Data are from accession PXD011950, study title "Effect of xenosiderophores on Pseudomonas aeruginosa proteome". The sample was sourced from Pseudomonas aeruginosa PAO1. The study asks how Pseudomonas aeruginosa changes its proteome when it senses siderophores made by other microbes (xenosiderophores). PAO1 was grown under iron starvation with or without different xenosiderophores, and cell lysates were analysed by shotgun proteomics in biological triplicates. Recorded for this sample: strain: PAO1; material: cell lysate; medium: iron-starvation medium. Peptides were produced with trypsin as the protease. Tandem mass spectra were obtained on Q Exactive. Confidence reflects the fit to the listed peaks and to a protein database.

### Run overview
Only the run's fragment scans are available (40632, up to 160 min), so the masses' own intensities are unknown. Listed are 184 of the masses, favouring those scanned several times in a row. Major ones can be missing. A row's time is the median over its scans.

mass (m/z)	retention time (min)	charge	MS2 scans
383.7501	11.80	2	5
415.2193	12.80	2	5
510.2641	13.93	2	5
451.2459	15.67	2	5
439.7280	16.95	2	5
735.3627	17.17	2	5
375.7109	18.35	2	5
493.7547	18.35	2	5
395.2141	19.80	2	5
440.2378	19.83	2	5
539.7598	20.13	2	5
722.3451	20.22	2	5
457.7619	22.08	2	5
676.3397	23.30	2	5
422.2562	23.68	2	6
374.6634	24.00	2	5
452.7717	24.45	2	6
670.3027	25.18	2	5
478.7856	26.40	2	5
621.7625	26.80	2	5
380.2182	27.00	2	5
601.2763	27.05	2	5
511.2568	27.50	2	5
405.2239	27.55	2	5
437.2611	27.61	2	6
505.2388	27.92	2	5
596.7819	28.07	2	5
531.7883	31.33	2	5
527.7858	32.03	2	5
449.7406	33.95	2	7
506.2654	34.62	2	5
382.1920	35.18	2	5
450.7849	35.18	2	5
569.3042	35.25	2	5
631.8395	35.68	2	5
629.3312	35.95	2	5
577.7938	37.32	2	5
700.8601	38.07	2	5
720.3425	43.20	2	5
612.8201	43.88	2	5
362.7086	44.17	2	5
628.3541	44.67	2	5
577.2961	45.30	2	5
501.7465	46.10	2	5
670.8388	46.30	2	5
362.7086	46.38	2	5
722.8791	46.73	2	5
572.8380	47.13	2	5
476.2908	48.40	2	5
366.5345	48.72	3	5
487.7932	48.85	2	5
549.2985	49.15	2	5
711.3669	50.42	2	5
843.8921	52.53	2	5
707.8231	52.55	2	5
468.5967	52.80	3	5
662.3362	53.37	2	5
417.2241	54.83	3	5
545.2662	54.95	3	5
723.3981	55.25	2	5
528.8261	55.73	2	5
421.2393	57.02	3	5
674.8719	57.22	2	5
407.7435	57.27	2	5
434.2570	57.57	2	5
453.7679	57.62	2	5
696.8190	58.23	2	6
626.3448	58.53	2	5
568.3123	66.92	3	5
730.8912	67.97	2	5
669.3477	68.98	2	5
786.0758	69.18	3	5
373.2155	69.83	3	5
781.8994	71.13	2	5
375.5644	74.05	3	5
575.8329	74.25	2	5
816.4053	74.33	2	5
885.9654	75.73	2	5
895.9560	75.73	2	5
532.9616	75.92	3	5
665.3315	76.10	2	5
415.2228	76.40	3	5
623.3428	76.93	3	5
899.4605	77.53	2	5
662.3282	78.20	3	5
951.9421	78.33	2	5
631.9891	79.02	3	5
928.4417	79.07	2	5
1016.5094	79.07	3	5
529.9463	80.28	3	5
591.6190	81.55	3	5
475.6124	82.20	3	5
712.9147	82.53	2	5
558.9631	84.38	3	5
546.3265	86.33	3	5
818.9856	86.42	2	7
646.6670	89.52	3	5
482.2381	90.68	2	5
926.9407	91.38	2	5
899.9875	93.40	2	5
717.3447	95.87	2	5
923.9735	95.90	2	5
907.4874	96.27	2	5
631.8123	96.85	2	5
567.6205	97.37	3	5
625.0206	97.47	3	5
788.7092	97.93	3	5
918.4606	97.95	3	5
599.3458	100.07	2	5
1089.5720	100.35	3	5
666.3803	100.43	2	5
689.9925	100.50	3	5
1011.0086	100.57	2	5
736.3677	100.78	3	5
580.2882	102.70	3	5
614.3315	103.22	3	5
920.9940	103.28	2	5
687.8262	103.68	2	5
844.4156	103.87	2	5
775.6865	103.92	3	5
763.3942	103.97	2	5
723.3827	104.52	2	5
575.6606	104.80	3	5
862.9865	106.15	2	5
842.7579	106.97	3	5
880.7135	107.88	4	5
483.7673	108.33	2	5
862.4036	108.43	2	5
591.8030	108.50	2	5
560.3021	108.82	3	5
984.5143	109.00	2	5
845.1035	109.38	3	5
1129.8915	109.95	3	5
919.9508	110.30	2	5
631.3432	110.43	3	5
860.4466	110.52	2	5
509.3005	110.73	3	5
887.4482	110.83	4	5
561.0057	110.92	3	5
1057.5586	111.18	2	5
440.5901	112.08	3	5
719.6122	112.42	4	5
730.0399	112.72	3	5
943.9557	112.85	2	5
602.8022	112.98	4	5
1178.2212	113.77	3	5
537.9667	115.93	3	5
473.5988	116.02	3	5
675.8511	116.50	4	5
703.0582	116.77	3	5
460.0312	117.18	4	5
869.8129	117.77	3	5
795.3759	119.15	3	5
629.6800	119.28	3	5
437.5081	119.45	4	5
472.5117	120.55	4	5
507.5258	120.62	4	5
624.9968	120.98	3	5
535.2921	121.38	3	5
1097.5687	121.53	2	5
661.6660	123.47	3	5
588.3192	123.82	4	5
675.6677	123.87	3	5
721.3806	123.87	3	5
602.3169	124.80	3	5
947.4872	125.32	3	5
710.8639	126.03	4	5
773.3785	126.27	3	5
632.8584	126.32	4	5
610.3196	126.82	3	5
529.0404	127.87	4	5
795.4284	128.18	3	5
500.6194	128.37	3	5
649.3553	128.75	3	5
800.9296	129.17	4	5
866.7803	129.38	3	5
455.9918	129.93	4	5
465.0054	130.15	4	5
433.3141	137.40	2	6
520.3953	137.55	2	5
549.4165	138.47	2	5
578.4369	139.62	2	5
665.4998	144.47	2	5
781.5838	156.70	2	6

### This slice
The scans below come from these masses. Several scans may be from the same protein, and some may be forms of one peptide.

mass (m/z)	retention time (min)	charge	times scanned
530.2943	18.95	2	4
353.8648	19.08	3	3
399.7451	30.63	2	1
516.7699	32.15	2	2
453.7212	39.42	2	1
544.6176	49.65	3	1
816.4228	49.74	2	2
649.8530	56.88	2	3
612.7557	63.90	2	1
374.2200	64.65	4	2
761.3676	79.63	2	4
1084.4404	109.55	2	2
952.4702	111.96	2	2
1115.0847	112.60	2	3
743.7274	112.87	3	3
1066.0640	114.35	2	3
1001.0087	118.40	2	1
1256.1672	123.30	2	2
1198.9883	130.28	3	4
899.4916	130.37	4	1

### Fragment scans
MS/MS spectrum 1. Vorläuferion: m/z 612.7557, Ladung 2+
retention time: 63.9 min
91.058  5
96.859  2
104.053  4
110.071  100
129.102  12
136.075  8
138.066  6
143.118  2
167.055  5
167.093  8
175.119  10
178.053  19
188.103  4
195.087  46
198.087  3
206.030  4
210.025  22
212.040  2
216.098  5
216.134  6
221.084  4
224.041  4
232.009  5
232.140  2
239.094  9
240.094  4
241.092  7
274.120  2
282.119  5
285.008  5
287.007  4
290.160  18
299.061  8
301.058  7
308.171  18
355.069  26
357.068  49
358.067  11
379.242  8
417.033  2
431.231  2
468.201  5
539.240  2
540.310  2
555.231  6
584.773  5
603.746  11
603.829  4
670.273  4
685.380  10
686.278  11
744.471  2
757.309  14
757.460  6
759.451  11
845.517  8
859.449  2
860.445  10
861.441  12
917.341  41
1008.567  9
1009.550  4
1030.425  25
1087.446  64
Peaks accounted for:
- 175.12: y1+ +R
- 232.14: y2+ +G
- 555.23: y4+ +C[Carbamidomethyl]Y
- 686.28: y5+ +M
- 757.31: y6+ +A
- 917.34: y7+ +C[Carbamidomethyl]
- 1030.43: y8+ +I
- 1087.45: y9+ +G
- 195.09: b2+ +HG
- 308.17: b3+ +I
- 468.20: b4+ +C[Carbamidomethyl]
- 539.24: b5+ +A
- 670.27: b6+ +M
- 290.16: b3-H2O+
- 167.09: a2+
- 603.75: precursor-H2O++
- 274.12: int IC[Carbamidomethyl]
- 104.05: immonium M
- 110.07: immonium H
- 136.08: immonium Y
Putative peptide: HGIC[Carbamidomethyl]AMC[Carbamidomethyl]YGR (99%)

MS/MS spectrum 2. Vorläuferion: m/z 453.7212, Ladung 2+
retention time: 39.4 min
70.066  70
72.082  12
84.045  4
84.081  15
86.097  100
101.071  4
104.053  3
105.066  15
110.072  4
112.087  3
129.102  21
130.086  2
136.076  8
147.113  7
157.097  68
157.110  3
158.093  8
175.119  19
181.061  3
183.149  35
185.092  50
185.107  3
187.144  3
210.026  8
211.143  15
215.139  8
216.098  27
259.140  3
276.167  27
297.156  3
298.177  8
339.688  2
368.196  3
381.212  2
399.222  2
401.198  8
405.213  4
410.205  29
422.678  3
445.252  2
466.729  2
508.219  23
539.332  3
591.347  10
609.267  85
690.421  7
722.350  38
Peaks accounted for:
- 175.12: y1+ +R
- 276.17: y2+ +T
- 405.21: y3+ +E
- 508.22: y4+ +C
- 609.27: y5+ +T
- 722.35: y6+ +I
- 410.21: y7++ +P
- 185.09: b2+ +SP
- 298.18: b3+ +I
- 399.22: b4+ +T
- 157.11: y1-H2O+
- 158.09: y1-NH3+
- 259.14: y2-NH3+
- 401.20: y7-H2O++
- 381.21: b4-H2O+
- 157.10: a2+
- 183.15: int PI-CO
- 187.14: int IT-CO
- 211.14: int PI
- 215.14: int IT
- 70.07: immonium P
- 84.05: immonium E-H2O
- 86.10: immonium L/I
- 112.09: immonium R-NH3
Putative peptide: SPITCETR (99%)

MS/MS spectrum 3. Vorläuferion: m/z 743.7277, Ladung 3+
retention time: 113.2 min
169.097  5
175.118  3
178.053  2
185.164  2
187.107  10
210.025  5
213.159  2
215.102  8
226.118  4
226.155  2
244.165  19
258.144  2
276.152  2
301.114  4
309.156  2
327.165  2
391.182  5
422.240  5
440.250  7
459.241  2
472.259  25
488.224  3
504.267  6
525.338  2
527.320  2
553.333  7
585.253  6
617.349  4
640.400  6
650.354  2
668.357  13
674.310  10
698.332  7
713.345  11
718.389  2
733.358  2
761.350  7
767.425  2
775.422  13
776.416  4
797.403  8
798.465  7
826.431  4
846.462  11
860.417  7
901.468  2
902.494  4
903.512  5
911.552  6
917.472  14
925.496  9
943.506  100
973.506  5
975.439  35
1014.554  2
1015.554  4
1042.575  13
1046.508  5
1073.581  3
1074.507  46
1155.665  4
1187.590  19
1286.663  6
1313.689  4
Peaks accounted for:
- 276.15: y2+ +EK
- 391.18: y3+ +D
- 504.27: y4+ +I
- 617.35: y5+ +L
- 718.39: y6+ +T
- 775.42: y7+ +G
- 846.46: y8+ +A
- 943.51: y9+ +P
- 472.26: y9++
- 1042.58: y10+ +V
- 1155.67: y11+ +I
- 215.10: b2+ +DV
- 975.44: b9+
- 488.22: b9++
- 1074.51: b10+ +V
- 1187.59: b11+ +I
- 1286.66: b12+ +V
- 258.14: y2-H2O+
- 925.50: y9-H2O+
- 187.11: a2+
- 1046.51: a10+
- 169.10: int PA
- 185.16: int VI-CO
- 213.16: int VI
- 226.12: int PAG
- 226.16: int KP
- 327.17: int PAGT
- 440.25: int PAGTL
- 553.33: int PAGTLI
- 585.25: int PGSDEV
Putative peptide: DVFKPGSDEVIVPAGTLIDEK (99%)

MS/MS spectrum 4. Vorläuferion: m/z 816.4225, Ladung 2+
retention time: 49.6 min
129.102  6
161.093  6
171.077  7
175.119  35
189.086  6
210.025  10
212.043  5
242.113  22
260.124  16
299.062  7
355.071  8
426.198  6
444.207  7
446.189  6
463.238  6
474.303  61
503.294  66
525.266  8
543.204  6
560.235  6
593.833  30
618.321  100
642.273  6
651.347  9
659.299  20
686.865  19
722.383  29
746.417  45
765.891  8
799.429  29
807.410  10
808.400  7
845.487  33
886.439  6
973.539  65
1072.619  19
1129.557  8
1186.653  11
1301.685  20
Peaks accounted for:
- 175.12: y1+ +R
- 503.29: y5+
- 618.32: y6+ +N[Deamidated]
- 746.42: y7+ +K
- 845.49: y8+ +V
- 973.54: y9+ +Q
- 1072.62: y10+ +V
- 1186.65: y11+ +N
- 593.83: y11++
- 1301.69: y12+ +D
- 651.35: y12++
- 686.87: y13++ +A
- 722.38: y14++ +A
- 765.89: y15++ +S
- 189.09: b2+ +TS
- 260.12: b3+ +A
- 446.19: b5+ +AD
- 560.24: b6+ +N
- 659.30: b7+ +V
- 886.44: b9+ +QV
- 1129.56: b11+ +KN[Deamidated]
- 171.08: b2-H2O+
- 242.11: b3-H2O+
- 543.20: b6-NH3+
- 642.27: b7-NH3+
- 161.09: a2+
- 807.41: precursor-H2O++
Putative peptide: TSAADNVQVKN[Deamidated]GGTIR (99%)

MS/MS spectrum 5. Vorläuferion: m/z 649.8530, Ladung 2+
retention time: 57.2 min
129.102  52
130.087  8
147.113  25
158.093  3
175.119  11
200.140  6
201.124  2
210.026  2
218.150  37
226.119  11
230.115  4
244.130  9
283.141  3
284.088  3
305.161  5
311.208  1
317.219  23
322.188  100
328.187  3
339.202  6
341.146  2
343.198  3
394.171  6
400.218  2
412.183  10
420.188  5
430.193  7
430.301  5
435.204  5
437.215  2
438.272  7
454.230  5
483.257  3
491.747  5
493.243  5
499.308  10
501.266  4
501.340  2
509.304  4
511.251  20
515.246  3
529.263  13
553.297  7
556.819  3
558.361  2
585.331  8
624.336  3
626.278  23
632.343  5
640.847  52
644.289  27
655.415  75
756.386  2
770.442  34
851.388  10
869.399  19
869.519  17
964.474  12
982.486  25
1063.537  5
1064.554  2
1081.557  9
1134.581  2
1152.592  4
Peaks accounted for:
- 147.11: y1+ +K
- 218.15: y2+ +A
- 317.22: y3+ +V
- 430.30: y4+ +I
- 501.34: y5+ +A
- 558.36: y6+ +G
- 655.42: y7+ +P
- 770.44: y8+ +D
- 499.31: y10++ +KV
- 556.82: y11++ +D
- 585.33: y12++ +G
- 430.19: b4+
- 529.26: b5+ +V
- 644.29: b6+ +D
- 869.40: b9+ +PGA
- 435.20: b9++
- 982.49: b10+ +I
- 491.75: b10++
- 1081.56: b11+ +V
- 1152.59: b12+ +A
- 129.10: y1-H2O+
- 130.09: y1-NH3+
- 200.14: y2-H2O+
- 201.12: y2-NH3+
- 284.09: b3-H2O+
- 412.18: b4-H2O+
- 511.25: b5-H2O+
- 626.28: b6-H2O+
- 851.39: b9-H2O+
- 964.47: b10-H2O+
- 1063.54: b11-H2O+
- 1134.58: b12-H2O+
- 501.27: a5+
- 640.85: precursor-H2O++
- 226.12: int PGA
- 244.13: int DK
- 339.20: int PGAI
- 341.15: int DPGA
- 343.20: int DKV
- 400.22: int GDKV
- 438.27: int PGAIV
Putative peptide: EGDKVDPGAIVAK (99%)

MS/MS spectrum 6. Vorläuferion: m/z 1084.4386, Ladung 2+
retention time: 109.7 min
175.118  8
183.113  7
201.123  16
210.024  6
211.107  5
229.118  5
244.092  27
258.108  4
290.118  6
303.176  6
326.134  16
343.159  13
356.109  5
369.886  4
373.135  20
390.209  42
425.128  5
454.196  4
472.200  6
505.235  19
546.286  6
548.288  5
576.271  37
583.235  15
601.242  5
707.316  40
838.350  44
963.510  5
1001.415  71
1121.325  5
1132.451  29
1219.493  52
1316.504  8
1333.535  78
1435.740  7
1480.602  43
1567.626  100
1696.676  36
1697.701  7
Peaks accounted for:
- 175.12: y1+ +R
- 303.18: y3+ +GA
- 390.21: y4+ +S
- 505.24: y5+ +D
- 576.27: y6+ +A
- 707.32: y7+ +M
- 838.35: y8+ +M
- 1001.42: y9+ +Y
- 1132.45: y10+ +M
- 1219.49: y11+ +S
- 1333.54: y12+ +N
- 1480.60: y13+ +F
- 1567.63: y14+ +S
- 1696.68: y15+ +E
- 229.12: b2+ +EV
- 472.20: b4+ +DQ
- 601.24: b5+ +E
- 1316.50: y12-NH3+
- 211.11: b2-H2O+
- 326.13: b3-H2O+
- 454.20: b4-H2O+
- 583.24: b5-H2O+
- 201.12: a2+
- 244.09: int DQ
- 258.11: int QE
- 343.16: int VDQ
- 373.14: int DQE
Putative peptide: EVDQESFNSMYMMADSGAR (99%)

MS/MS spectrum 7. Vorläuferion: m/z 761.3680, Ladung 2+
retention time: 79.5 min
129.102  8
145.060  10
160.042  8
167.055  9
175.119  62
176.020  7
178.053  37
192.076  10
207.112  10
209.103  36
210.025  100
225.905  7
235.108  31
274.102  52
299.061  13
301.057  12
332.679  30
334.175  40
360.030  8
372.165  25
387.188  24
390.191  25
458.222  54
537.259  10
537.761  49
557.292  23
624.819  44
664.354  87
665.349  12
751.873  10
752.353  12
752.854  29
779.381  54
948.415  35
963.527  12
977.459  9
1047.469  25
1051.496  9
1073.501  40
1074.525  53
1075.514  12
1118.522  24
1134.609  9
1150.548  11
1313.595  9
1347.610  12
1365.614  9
Peaks accounted for:
- 175.12: y1+ +R
- 664.35: y5+
- 779.38: y6+ +D
- 624.82: y11++
- 145.06: b2+ +SG
- 274.10: b3+ +E
- 387.19: b4+ +L
- 458.22: b5+ +A
- 557.29: b6+ +V
- 1347.61: b13+
- 948.42: y8-NH3+
- 1047.47: y9-NH3+
- 1118.52: y10-NH3+
- 752.35: precursor-H2O++
- 752.85: precursor-NH3++
Putative peptide: SGELAVADDFGRER (99%)

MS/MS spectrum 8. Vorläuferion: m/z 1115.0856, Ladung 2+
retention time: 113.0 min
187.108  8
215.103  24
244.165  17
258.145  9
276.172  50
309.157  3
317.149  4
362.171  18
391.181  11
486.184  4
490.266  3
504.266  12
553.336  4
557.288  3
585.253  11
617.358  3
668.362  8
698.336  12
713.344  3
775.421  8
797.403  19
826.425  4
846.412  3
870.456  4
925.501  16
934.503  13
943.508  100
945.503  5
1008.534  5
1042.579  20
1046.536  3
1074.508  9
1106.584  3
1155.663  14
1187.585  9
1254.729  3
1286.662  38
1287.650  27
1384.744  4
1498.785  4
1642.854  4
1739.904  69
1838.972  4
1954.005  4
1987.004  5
The same neutral mass as scan 3, at another charge and at about the same time. Shared peaks include that scan's b11+, b12+, y3+, y4+, y7+, y9+, y10+ and y11+.
Peaks accounted for:
- 391.18: y3+ +DEK
- 504.27: y4+ +I
- 775.42: y7+ +GTL
- 943.51: y9+ +PA
- 1042.58: y10+ +V
- 1155.66: y11+ +I
- 1254.73: y12+ +V
- 1642.85: y16+
- 1739.90: y17+ +P
- 870.46: y17++
- 934.50: y18++ +K
- 215.10: b2+ +DV
- 362.17: b3+ +F
- 490.27: b4+ +K
- 1074.51: b10+
- 1187.59: b11+ +I
- 1286.66: b12+ +V
- 1954.01: b19+
- 258.15: y2-H2O+
- 925.50: y9-H2O+
- 187.11: a2+
- 276.17: int FK
- 486.18: int PGSDE
- 553.34: int PAGTLI
- 585.25: int PGSDEV
Putative peptide: DVFKPGSDEVIVPAGTLIDEK (99%)

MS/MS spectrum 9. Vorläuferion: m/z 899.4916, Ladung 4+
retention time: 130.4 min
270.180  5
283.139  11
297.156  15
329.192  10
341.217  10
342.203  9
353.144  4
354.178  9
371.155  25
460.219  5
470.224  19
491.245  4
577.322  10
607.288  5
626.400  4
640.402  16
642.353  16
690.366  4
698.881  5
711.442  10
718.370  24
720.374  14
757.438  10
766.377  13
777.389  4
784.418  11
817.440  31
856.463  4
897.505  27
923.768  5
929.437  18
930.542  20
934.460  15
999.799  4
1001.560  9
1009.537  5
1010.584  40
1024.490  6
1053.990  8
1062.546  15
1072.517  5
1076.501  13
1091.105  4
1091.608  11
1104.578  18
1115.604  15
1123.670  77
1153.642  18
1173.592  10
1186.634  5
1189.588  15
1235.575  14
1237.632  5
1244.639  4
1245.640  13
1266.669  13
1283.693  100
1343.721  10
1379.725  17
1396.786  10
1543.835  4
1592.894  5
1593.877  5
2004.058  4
Peaks accounted for:
- 491.25: y5+
- 718.37: y7+ +NL
- 817.44: y8+ +V
- 1001.56: y10+ +AL
- 1115.60: y11+ +N
- 1186.63: y12+ +A
- 1283.69: y13+ +P
- 642.35: y13++
- 1396.79: y14+ +L
- 698.88: y14++
- 1543.84: y15+ +F
- 342.20: b3+ +LID
- 784.42: b8+
- 897.51: b9+ +L
- 1010.58: b10+ +L
- 1123.67: b11+ +L
- 1592.89: b16+
- 1266.67: y13-NH3+
- 283.14: int PAN
- 297.16: int PAQ
- 354.18: int PANA
- 371.16: int PGTD
- 460.22: int PAQY
- 470.22: int PGTDV
- 607.29: int PAQYF
- 720.37: int PAQYFL
Putative peptide: LIDAAGKDLLLPGTDVPAQYFLPANALVNLTDGAK (90%)

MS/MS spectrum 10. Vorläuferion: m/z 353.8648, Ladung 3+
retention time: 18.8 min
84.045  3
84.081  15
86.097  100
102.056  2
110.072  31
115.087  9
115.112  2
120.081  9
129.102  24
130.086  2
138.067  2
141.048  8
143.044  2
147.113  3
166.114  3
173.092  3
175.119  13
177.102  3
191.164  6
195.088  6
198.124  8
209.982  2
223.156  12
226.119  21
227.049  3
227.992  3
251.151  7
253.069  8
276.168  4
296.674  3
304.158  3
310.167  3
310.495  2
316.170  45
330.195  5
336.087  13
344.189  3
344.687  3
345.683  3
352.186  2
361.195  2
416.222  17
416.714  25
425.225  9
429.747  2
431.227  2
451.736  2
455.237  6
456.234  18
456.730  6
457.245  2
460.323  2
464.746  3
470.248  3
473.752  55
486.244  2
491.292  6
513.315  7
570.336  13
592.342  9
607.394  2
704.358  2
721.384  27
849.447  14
Peaks accounted for:
- 175.12: y1+ +R
- 276.17: y2+ +T
- 491.29: y4+ +SK
- 592.34: y5+ +T
- 296.67: y5++
- 721.38: y6+ +E
- 361.20: y6++
- 849.45: y7+ +Q
- 425.23: y7++
- 473.75: y8++ +P
- 316.17: y8+++
- 704.36: y6-NH3+
- 352.19: y6-H2O++
- 416.22: y7-H2O++
- 416.71: y7-NH3++
- 464.75: y8-H2O++
- 198.12: int PQ-CO
- 226.12: int PQ
- 84.05: immonium E-H2O
- 84.08: immonium K-NH3
- 86.10: immonium L/I
- 102.06: immonium E
Putative peptide: IPQETSKTR (99%)

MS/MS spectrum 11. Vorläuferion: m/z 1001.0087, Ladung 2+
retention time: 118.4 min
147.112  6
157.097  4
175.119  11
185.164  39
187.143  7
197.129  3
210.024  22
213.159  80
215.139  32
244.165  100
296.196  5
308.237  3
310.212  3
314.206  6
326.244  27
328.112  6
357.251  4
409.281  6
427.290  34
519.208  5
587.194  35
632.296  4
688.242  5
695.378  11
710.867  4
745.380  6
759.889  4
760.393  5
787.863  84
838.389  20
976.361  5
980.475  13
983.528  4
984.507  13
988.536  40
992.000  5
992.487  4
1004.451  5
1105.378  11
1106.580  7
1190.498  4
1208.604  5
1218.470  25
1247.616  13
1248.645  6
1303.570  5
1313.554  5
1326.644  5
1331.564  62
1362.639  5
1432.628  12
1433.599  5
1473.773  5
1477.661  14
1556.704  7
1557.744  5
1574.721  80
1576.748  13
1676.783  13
Peaks accounted for:
- 147.11: y1+ +K
- 244.17: y2+ +P
- 357.25: y3+ +I
- 988.54: y8+
- 1247.62: y11+ +GSD
- 1362.64: y12+ +D
- 1477.66: y13+ +N[Deamidated]
- 1574.72: y14+ +P
- 787.86: y14++
- 838.39: y15++ +T
- 213.16: b2+ +LV
- 326.24: b3+ +I
- 427.29: b4+ +T
- 1556.70: y14-H2O+
- 308.24: b3-H2O+
- 409.28: b4-H2O+
- 185.16: a2+
- 992.00: precursor-H2O++
- 992.49: precursor-NH3++
- 187.14: int IT-CO
- 197.13: int IT-H2O
- 215.14: int IT
- 296.20: int VIT-H2O
- 314.21: int VIT
- 328.11: int PN[Deamidated]D
- 519.21: int PYEE
- 587.19: int PN[Deamidated]DGSD
- 632.30: int PYEEL
- 745.38: int PYEELI
Putative peptide: LVITPN[Deamidated]DGSDPYEELIPK (99%)

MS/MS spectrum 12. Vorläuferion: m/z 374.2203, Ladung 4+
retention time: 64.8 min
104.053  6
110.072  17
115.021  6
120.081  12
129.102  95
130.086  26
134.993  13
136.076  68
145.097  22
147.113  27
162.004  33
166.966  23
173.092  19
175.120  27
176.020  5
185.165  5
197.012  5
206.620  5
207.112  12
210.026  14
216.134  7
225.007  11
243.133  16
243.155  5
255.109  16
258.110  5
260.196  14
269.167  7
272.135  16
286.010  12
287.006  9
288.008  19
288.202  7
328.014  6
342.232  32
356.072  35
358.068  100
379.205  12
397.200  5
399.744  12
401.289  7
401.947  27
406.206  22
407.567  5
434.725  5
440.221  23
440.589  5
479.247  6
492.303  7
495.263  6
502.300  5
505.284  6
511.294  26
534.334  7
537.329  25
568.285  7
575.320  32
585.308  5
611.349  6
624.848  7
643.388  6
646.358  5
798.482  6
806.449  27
Peaks accounted for:
- 147.11: y1+ +K
- 342.23: y6++
- 798.48: y7+ +D
- 399.74: y7++
- 492.30: y9++ +GK
- 272.14: b2+ +DR
- 440.22: b4+ +PA
- 568.29: b6+ +AG
- 406.21: b8++ +KD
- 624.85: b12++
- 129.10: y1-H2O+
- 130.09: y1-NH3+
- 255.11: b2-NH3+
- 397.20: b8-H2O++
Putative peptide: DRPAAGKDIRPAVK (99%)

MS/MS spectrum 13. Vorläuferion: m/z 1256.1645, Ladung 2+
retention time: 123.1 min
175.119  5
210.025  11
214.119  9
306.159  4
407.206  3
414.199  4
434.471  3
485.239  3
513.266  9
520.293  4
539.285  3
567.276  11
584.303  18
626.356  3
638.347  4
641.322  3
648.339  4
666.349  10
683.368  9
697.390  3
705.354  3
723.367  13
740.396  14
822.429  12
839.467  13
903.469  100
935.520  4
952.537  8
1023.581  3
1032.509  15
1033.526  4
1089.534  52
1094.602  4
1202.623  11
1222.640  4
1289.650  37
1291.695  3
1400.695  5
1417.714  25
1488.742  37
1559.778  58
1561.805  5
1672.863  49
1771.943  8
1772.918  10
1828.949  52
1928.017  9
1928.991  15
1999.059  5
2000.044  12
Peaks accounted for:
- 175.12: y1+ +R
- 306.16: y2+ +M
- 407.21: y3+ +T
- 520.29: y4+ +L
- 648.34: y5+ +Q
- 903.47: y8+ +PGT
- 1032.51: y9+ +E
- 1089.53: y10+ +G
- 1202.62: y11+ +I
- 1289.65: y12+ +S
- 1417.71: y13+ +Q
- 1488.74: y14+ +A
- 1559.78: y15+ +A
- 1672.86: y16+ +I
- 1771.94: y17+ +V
- 1828.95: y18+ +G
- 1928.02: y19+ +V
- 1999.06: y20+ +A
- 214.12: b2+ +VN
- 513.27: b5+ +IGE
- 584.30: b6+ +A
- 683.37: b7+ +V
- 740.40: b8+ +G
- 839.47: b9+ +V
- 952.54: b10+ +I
- 1023.58: b11+ +A
- 1094.60: b12+ +A
- 1400.70: y13-NH3+
- 567.28: b6-NH3+
- 666.35: b7-NH3+
- 723.37: b8-NH3+
- 822.43: b9-NH3+
- 935.52: b10-NH3+
- 1291.70: b14-H2O+
- 414.20: int NIGE
Putative peptide: VNIGEAVGVIAAQSIGEPGTQLTMR (99%)

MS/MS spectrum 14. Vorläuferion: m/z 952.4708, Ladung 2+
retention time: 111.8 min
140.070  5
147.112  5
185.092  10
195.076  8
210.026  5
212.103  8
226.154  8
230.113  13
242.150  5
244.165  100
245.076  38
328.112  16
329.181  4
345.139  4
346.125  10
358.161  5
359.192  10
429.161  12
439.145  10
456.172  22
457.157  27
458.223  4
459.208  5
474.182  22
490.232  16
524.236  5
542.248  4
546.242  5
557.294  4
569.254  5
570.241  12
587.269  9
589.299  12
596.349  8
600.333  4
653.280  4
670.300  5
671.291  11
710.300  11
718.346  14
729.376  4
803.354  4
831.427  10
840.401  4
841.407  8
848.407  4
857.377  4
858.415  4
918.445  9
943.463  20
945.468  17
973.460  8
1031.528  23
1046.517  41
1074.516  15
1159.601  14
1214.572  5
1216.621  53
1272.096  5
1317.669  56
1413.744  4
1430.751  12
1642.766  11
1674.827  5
Peaks accounted for:
- 147.11: y1+ +K
- 244.17: y2+ +P
- 359.19: y3+ +D
- 490.23: y4+ +M
- 589.30: y5+ +V
- 718.35: y6+ +E
- 831.43: y7+ +I
- 945.47: y8+ +N
- 1046.52: y9+ +T
- 1159.60: y10+ +L
- 1216.62: y11+ +G
- 1317.67: y12+ +T
- 1430.75: y13+ +L
- 1674.83: y15+ +DE
- 230.11: b2+ +QT
- 345.14: b3+ +D
- 474.18: b4+ +E
- 587.27: b5+ +L
- 858.42: b8+ +TGL
- 226.15: y2-H2O+
- 212.10: b2-H2O+
- 328.11: b3-NH3+
- 456.17: b4-H2O+
- 457.16: b4-NH3+
- 569.25: b5-H2O+
- 570.24: b5-NH3+
- 670.30: b6-H2O+
- 671.29: b6-NH3+
- 840.40: b8-H2O+
- 1642.77: b15-H2O+
- 943.46: precursor-H2O++
- 245.08: int DE
- 329.18: int LTN
- 346.13: int TDE
- 358.16: int DEL
- 458.22: int TNIE
- 459.21: int TDEL
Putative peptide: QTDELTGLTNIEVMDPK (99%)

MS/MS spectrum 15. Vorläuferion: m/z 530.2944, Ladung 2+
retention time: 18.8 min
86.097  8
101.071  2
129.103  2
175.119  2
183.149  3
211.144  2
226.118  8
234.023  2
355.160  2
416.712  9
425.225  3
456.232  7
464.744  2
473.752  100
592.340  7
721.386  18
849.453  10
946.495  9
The same neutral mass as scan 10, at another charge and at about the same time. Recurring here: scan 10's y1+, y5+, y6+, y7++ and y8++.
Peaks accounted for:
- 175.12: y1+ +R
- 592.34: y5+
- 721.39: y6+ +E
- 425.23: y7++ +Q
- 946.50: y8+ +P
- 473.75: y8++
- 211.14: b2+ +IP
- 416.71: y7-NH3++
- 464.74: y8-H2O++
- 183.15: a2+
- 226.12: int PQ
- 355.16: int PQE
- 86.10: immonium L/I
- 101.07: immonium Q
Putative peptide: IPQETSKTR (99%)

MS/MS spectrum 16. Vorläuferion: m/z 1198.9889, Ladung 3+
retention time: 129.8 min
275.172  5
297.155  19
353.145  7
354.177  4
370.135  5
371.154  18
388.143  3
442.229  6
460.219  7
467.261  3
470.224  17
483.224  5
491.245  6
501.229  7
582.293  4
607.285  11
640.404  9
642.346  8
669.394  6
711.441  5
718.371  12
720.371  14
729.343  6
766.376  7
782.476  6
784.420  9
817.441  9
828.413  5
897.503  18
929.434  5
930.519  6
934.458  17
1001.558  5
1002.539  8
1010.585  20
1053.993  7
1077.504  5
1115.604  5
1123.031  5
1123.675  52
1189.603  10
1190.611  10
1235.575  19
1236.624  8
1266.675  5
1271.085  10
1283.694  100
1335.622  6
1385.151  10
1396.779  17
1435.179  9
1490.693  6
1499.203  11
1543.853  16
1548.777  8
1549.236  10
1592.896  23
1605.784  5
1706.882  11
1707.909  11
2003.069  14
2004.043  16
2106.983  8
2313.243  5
The same neutral mass as scan 9, at another charge. Recurring here: scan 9's y7+, y8+, y10+, y11+, y13+, y13++, y14+ and y15+.
Peaks accounted for:
- 275.17: y3+ +GAK
- 491.25: y5+ +TD
- 718.37: y7+ +NL
- 817.44: y8+ +V
- 930.52: y9+ +L
- 1001.56: y10+ +A
- 1115.60: y11+ +N
- 1283.69: y13+ +PA
- 642.35: y13++
- 1396.78: y14+ +L
- 1543.85: y15+ +F
- 2003.07: y19+
- 1236.62: y24++
- 669.39: b7+
- 784.42: b8+ +D
- 897.50: b9+ +L
- 1010.59: b10+ +L
- 1123.68: b11+ +L
- 1592.90: b16+
- 1266.68: y13-NH3+
- 297.16: int PAQ
- 354.18: int PANA
- 371.15: int PGTD
- 460.22: int PAQY
- 467.26: int PANAL
- 470.22: int PGTDV
- 607.29: int PAQYF
- 720.37: int PAQYFL
Putative peptide: LIDAAGKDLLLPGTDVPAQYFLPANALVNLTDGAK (99%)
Another precursor seems to contribute: SGDGALVEVVEAPEHPWFVAC[Carbamidomethyl]QFHPEFTSTPR (3+), giving b5+ 388.14, b6+ 501.23, b8+ 729.34, b9+ 828.41, y8+ 934.46, y17+ 2106.98

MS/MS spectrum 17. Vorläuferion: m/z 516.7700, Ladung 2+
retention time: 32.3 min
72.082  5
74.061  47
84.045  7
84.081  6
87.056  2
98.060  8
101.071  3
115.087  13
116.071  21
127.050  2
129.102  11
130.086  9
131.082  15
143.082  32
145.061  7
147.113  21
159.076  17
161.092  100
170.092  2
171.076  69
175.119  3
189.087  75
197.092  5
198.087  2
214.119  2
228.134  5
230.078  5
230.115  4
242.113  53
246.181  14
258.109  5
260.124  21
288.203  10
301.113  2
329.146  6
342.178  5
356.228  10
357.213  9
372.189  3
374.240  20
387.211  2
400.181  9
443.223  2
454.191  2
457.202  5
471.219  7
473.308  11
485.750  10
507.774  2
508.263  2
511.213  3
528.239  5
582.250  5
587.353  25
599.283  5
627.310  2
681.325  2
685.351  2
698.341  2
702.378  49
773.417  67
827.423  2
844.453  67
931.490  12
Relative to scan 4, the neutral mass is about 599.31 Da lighter. The peaks in common include that scan's b2+ and b3+. Shifted by that mass: scan 4's y7+ to 147.11 (y1+ here), y8+ to 246.18 (y2+ here), y9+ to 374.24 (y3+ here), y10+ to 473.31 (y4+ here), y11+ to 587.35 (y5+ here).
Peaks accounted for:
- 147.11: y1+ +K
- 246.18: y2+ +V
- 374.24: y3+ +Q
- 473.31: y4+ +V
- 587.35: y5+ +N
- 702.38: y6+ +D
- 773.42: y7+ +A
- 387.21: y7++
- 844.45: y8+ +A
- 931.49: y9+ +S
- 189.09: b2+ +TS
- 260.12: b3+ +A
- 129.10: y1-H2O+
- 130.09: y1-NH3+
- 356.23: y3-H2O+
- 357.21: y3-NH3+
- 685.35: y6-NH3+
- 827.42: y8-NH3+
- 171.08: b2-H2O+
- 242.11: b3-H2O+
- 74.06: a1+
- 161.09: a2+
- 115.09: int AA-CO
- 131.08: int SA-CO
- 143.08: int AA
- 159.08: int SA
- 214.12: int NV
- 228.13: int VQ
- 230.08: int DN
- 230.12: int SAA
- 258.11: int AAD
- 301.11: int ADN
- 329.15: int DNV
- 342.18: int NVQ
- 400.18: int ADNV
- 457.20: int DNVQ
- 72.08: immonium V
- 84.05: immonium Q-NH3
- 84.08: immonium K-NH3
- 87.06: immonium N
- 101.07: immonium Q
Putative peptide: TSAADNVQVK (99%)

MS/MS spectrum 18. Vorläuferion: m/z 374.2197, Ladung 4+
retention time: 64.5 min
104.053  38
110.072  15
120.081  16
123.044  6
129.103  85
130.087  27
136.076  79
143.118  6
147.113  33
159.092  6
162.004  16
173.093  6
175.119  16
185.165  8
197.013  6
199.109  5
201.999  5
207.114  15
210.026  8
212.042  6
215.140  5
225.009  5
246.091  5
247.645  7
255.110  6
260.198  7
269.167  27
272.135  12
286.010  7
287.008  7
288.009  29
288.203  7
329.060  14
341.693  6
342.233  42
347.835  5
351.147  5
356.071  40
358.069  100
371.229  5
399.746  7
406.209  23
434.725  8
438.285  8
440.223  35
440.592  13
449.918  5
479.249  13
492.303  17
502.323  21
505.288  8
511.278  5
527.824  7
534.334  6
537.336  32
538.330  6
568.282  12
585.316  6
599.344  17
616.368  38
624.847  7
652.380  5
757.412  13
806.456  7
The same precursor as scan 12 and at about the same time. Recurring here: that scan's b4+, b6+, b8++, b12++, y1+, y6++, y7++ and y9++.
Peaks accounted for:
- 147.11: y1+ +K
- 342.23: y6++
- 399.75: y7++ +D
- 492.30: y9++ +GK
- 527.82: y10++ +A
- 272.14: b2+ +DR
- 440.22: b4+ +PA
- 568.28: b6+ +AG
- 406.21: b8++ +KD
- 624.85: b12++
- 449.92: b13+++ +V
- 129.10: y1-H2O+
- 130.09: y1-NH3+
- 255.11: b2-NH3+
- 438.29: int IRPA
Putative peptide: DRPAAGKDIRPAVK (99%)

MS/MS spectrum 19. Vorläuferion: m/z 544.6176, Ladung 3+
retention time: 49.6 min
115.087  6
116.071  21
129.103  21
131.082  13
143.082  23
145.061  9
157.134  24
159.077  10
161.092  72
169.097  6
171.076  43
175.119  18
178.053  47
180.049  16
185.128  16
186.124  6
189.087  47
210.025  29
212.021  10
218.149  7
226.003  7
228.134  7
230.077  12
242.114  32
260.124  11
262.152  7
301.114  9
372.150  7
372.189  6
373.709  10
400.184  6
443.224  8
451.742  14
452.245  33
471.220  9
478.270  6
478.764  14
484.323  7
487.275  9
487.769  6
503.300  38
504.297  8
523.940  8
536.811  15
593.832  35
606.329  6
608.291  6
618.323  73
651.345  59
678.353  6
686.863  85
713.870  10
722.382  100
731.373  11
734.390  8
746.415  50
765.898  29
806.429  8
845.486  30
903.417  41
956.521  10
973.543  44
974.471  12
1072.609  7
The same neutral mass as scan 4, at another charge and at about the same time. Shared peaks include that scan's y8+, y9+, y10+, y11++, y12++, y13++, y14++ and y15++.
Peaks accounted for:
- 175.12: y1+ +R
- 618.32: y6+
- 746.42: y7+ +K
- 373.71: y7++
- 845.49: y8+ +V
- 973.54: y9+ +Q
- 487.28: y9++
- 1072.61: y10+ +V
- 536.81: y10++
- 593.83: y11++ +N
- 651.35: y12++ +D
- 686.86: y13++ +A
- 722.38: y14++ +A
- 765.90: y15++ +S
- 189.09: b2+ +TS
- 260.12: b3+ +A
- 186.12: y3-H2O++
- 956.52: y9-NH3+
- 478.27: y9-H2O++
- 478.76: y9-NH3++
- 678.35: y13-NH3++
- 713.87: y14-NH3++
- 171.08: b2-H2O+
- 242.11: b3-H2O+
- 161.09: a2+
- 115.09: int AA-CO
- 131.08: int SA-CO
- 143.08: int AA
- 159.08: int SA
- 228.13: int VQ
- 230.08: int DN
- 301.11: int ADN
- 372.15: int AADN
- 400.18: int ADNV
Putative peptide: TSAADNVQVKN[Deamidated]GGTIR (99%)

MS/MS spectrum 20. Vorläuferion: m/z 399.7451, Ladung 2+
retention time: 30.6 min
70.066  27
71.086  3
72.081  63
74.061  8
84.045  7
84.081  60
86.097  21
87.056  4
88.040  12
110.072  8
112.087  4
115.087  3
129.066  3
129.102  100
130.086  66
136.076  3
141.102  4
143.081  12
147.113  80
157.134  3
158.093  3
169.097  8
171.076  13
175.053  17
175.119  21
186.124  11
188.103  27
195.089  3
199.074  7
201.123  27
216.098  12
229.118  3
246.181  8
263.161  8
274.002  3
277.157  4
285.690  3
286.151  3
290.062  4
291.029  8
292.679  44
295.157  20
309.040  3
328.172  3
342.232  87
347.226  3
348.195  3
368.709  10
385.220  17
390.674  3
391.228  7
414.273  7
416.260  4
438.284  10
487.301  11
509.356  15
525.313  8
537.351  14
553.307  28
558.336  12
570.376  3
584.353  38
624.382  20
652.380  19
Against scan 18, this peptide measures about 695.37 Da lighter. The peaks in common include that scan's y1+ and y6++. Shifted by that mass, divided by the ion's charge: that scan's b12++ to 277.16 (b5++ here).
Peaks accounted for:
- 147.11: y1+ +K
- 246.18: y2+ +V
- 414.27: y4+ +PA
- 570.38: y5+ +R
- 285.69: y5++
- 342.23: y6++ +I
- 229.12: b2+ +DI
- 385.22: b3+ +R
- 553.31: b5+ +PA
- 277.16: b5++
- 652.38: b6+ +V
- 129.10: y1-H2O+
- 130.09: y1-NH3+
- 88.04: a1+
- 201.12: a2+
- 525.31: a5+
- 624.38: a6+
- 391.23: precursor-NH3++
- 141.10: int PA-CO
- 169.10: int PA
- 438.28: int IRPA
- 70.07: immonium P
- 72.08: immonium V
- 84.08: immonium K-NH3
- 86.10: immonium L/I
- 112.09: immonium R-NH3
Putative peptide: DIRPAVK (95%)

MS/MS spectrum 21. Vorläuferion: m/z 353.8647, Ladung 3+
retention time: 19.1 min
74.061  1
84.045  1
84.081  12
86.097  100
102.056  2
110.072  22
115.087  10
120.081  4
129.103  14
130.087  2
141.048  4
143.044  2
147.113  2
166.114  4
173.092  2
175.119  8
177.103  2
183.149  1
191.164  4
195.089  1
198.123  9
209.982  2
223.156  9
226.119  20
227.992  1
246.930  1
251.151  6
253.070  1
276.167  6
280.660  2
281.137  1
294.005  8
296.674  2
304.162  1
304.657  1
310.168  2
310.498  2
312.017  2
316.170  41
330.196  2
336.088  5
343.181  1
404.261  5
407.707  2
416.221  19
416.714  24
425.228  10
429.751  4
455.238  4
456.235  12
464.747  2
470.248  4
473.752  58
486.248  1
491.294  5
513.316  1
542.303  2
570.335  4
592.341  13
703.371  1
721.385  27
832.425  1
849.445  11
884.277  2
Same precursor as scan 10 and at about the same time. Shared peaks include that scan's y4+, y5+, y5++, y6+, y7+, y7++, y8++ and y8+++.
Peaks accounted for:
- 175.12: y1+ +R
- 276.17: y2+ +T
- 404.26: y3+ +K
- 491.29: y4+ +S
- 592.34: y5+ +T
- 296.67: y5++
- 721.39: y6+ +E
- 849.45: y7+ +Q
- 425.23: y7++
- 473.75: y8++ +P
- 316.17: y8+++
- 703.37: y6-H2O+
- 832.43: y7-NH3+
- 416.22: y7-H2O++
- 416.71: y7-NH3++
- 464.75: y8-H2O++
- 183.15: a2+
- 198.12: int PQ-CO
- 226.12: int PQ
- 74.06: immonium T
- 84.05: immonium E-H2O
- 84.08: immonium K-NH3
- 86.10: immonium L/I
- 102.06: immonium E
Putative peptide: IPQETSKTR (99%)

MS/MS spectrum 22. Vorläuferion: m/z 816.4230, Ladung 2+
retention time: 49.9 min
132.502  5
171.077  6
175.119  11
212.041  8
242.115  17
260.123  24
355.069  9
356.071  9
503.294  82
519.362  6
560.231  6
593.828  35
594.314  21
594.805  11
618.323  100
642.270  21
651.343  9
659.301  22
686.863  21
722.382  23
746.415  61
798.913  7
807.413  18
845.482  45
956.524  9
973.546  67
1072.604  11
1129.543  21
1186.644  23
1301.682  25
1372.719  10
Same neutral mass as scan 19, at another charge and at about the same time. Shared peaks include scan 19's y7+, y8+, y9+, y10+, y11++, y12++, y13++ and y14++.
Peaks accounted for:
- 175.12: y1+ +R
- 503.29: y5+
- 618.32: y6+ +N[Deamidated]
- 746.42: y7+ +K
- 845.48: y8+ +V
- 973.55: y9+ +Q
- 1072.60: y10+ +V
- 1186.64: y11+ +N
- 593.83: y11++
- 1301.68: y12+ +D
- 651.34: y12++
- 1372.72: y13+ +A
- 686.86: y13++
- 722.38: y14++ +A
- 260.12: b3+ +TSA
- 560.23: b6+ +ADN
- 659.30: b7+ +V
- 1129.54: b11+
- 956.52: y9-NH3+
- 171.08: b2-H2O+
- 242.12: b3-H2O+
- 642.27: b7-NH3+
- 807.41: precursor-H2O++
Putative peptide: TSAADNVQVKN[Deamidated]GGTIR (99%)

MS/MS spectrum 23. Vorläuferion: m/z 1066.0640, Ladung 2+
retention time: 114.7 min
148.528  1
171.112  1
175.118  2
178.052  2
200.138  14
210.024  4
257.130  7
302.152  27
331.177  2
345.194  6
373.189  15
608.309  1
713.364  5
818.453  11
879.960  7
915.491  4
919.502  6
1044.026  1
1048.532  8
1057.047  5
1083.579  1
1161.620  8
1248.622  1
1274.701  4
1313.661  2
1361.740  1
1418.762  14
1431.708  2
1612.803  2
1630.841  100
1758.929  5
Peaks accounted for:
- 175.12: y1+ +R
- 608.31: y5+
- 818.45: y7+ +PI
- 919.50: y8+ +T
- 1048.53: y9+ +E
- 1161.62: y10+ +I
- 1274.70: y11+ +I
- 1361.74: y12+ +S
- 1418.76: y13+ +G
- 1630.84: y15+ +PD
- 1758.93: y16+ +K
- 879.96: y16++
- 915.49: y17++ +A
- 171.11: b2+ +GL
- 302.15: b3+ +M
- 373.19: b4+ +A
- 713.36: b7+ +KPD
- 1083.58: b11+
- 1313.66: b13+ +ET
- 345.19: a4+
- 1057.05: precursor-H2O++
- 200.14: int AK
- 331.18: int MAK
Putative peptide: GLMAKPDGSIIETPITANFR (99%)

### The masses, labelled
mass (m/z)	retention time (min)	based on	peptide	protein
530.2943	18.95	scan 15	IPQETSKTR	rpoC
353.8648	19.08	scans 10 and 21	IPQETSKTR	rpoC
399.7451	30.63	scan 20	DIRPAVK	rpoC
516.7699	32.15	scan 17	TSAADNVQVK	rpoC
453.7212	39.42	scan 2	SPITCETR	rpoC
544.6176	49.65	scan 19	TSAADNVQVKN[Deamidated]GGTIR	rpoC
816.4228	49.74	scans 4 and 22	TSAADNVQVKN[Deamidated]GGTIR	rpoC
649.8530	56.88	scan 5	EGDKVDPGAIVAK	rpoC
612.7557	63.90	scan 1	HGIC[Carbamidomethyl]AMC[Carbamidomethyl]YGR	rpoC
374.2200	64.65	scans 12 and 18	DRPAAGKDIRPAVK	rpoC
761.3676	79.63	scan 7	SGELAVADDFGRER	rpoC
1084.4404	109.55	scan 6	EVDQESFNSMYMMADSGAR	rpoC
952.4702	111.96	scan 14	QTDELTGLTNIEVMDPK	rpoC
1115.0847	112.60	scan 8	DVFKPGSDEVIVPAGTLIDEK	rpoC
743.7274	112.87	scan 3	DVFKPGSDEVIVPAGTLIDEK	rpoC
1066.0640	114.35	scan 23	GLMAKPDGSIIETPITANFR	rpoC
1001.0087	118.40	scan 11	LVITPN[Deamidated]DGSDPYEELIPK	rpoC
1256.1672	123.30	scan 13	VNIGEAVGVIAAQSIGEPGTQLTMR	rpoC
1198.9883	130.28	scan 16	LIDAAGKDLLLPGTDVPAQYFLPANALVNLTDGAK	rpoC
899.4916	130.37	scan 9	LIDAAGKDLLLPGTDVPAQYFLPANALVNLTDGAK	rpoC

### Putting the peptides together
- Scans 1, 2, 3, 4, 5, 6, 7, 8, 9, 10, 11, 12, 13, 14, 15, 16, 17, 18, 19, 20, 21, 22 and 23: 16 peptides of DNA-directed RNA polymerase subunit beta' (rpoC, Q9HWC9). These scans cover residues 713-731, 745-764, 847-867, 884-901, 909-933, 944-959, 979-992, 1007-1019, 1049-1114, 1124-1132 and 1175-1192 of its 1399 residues.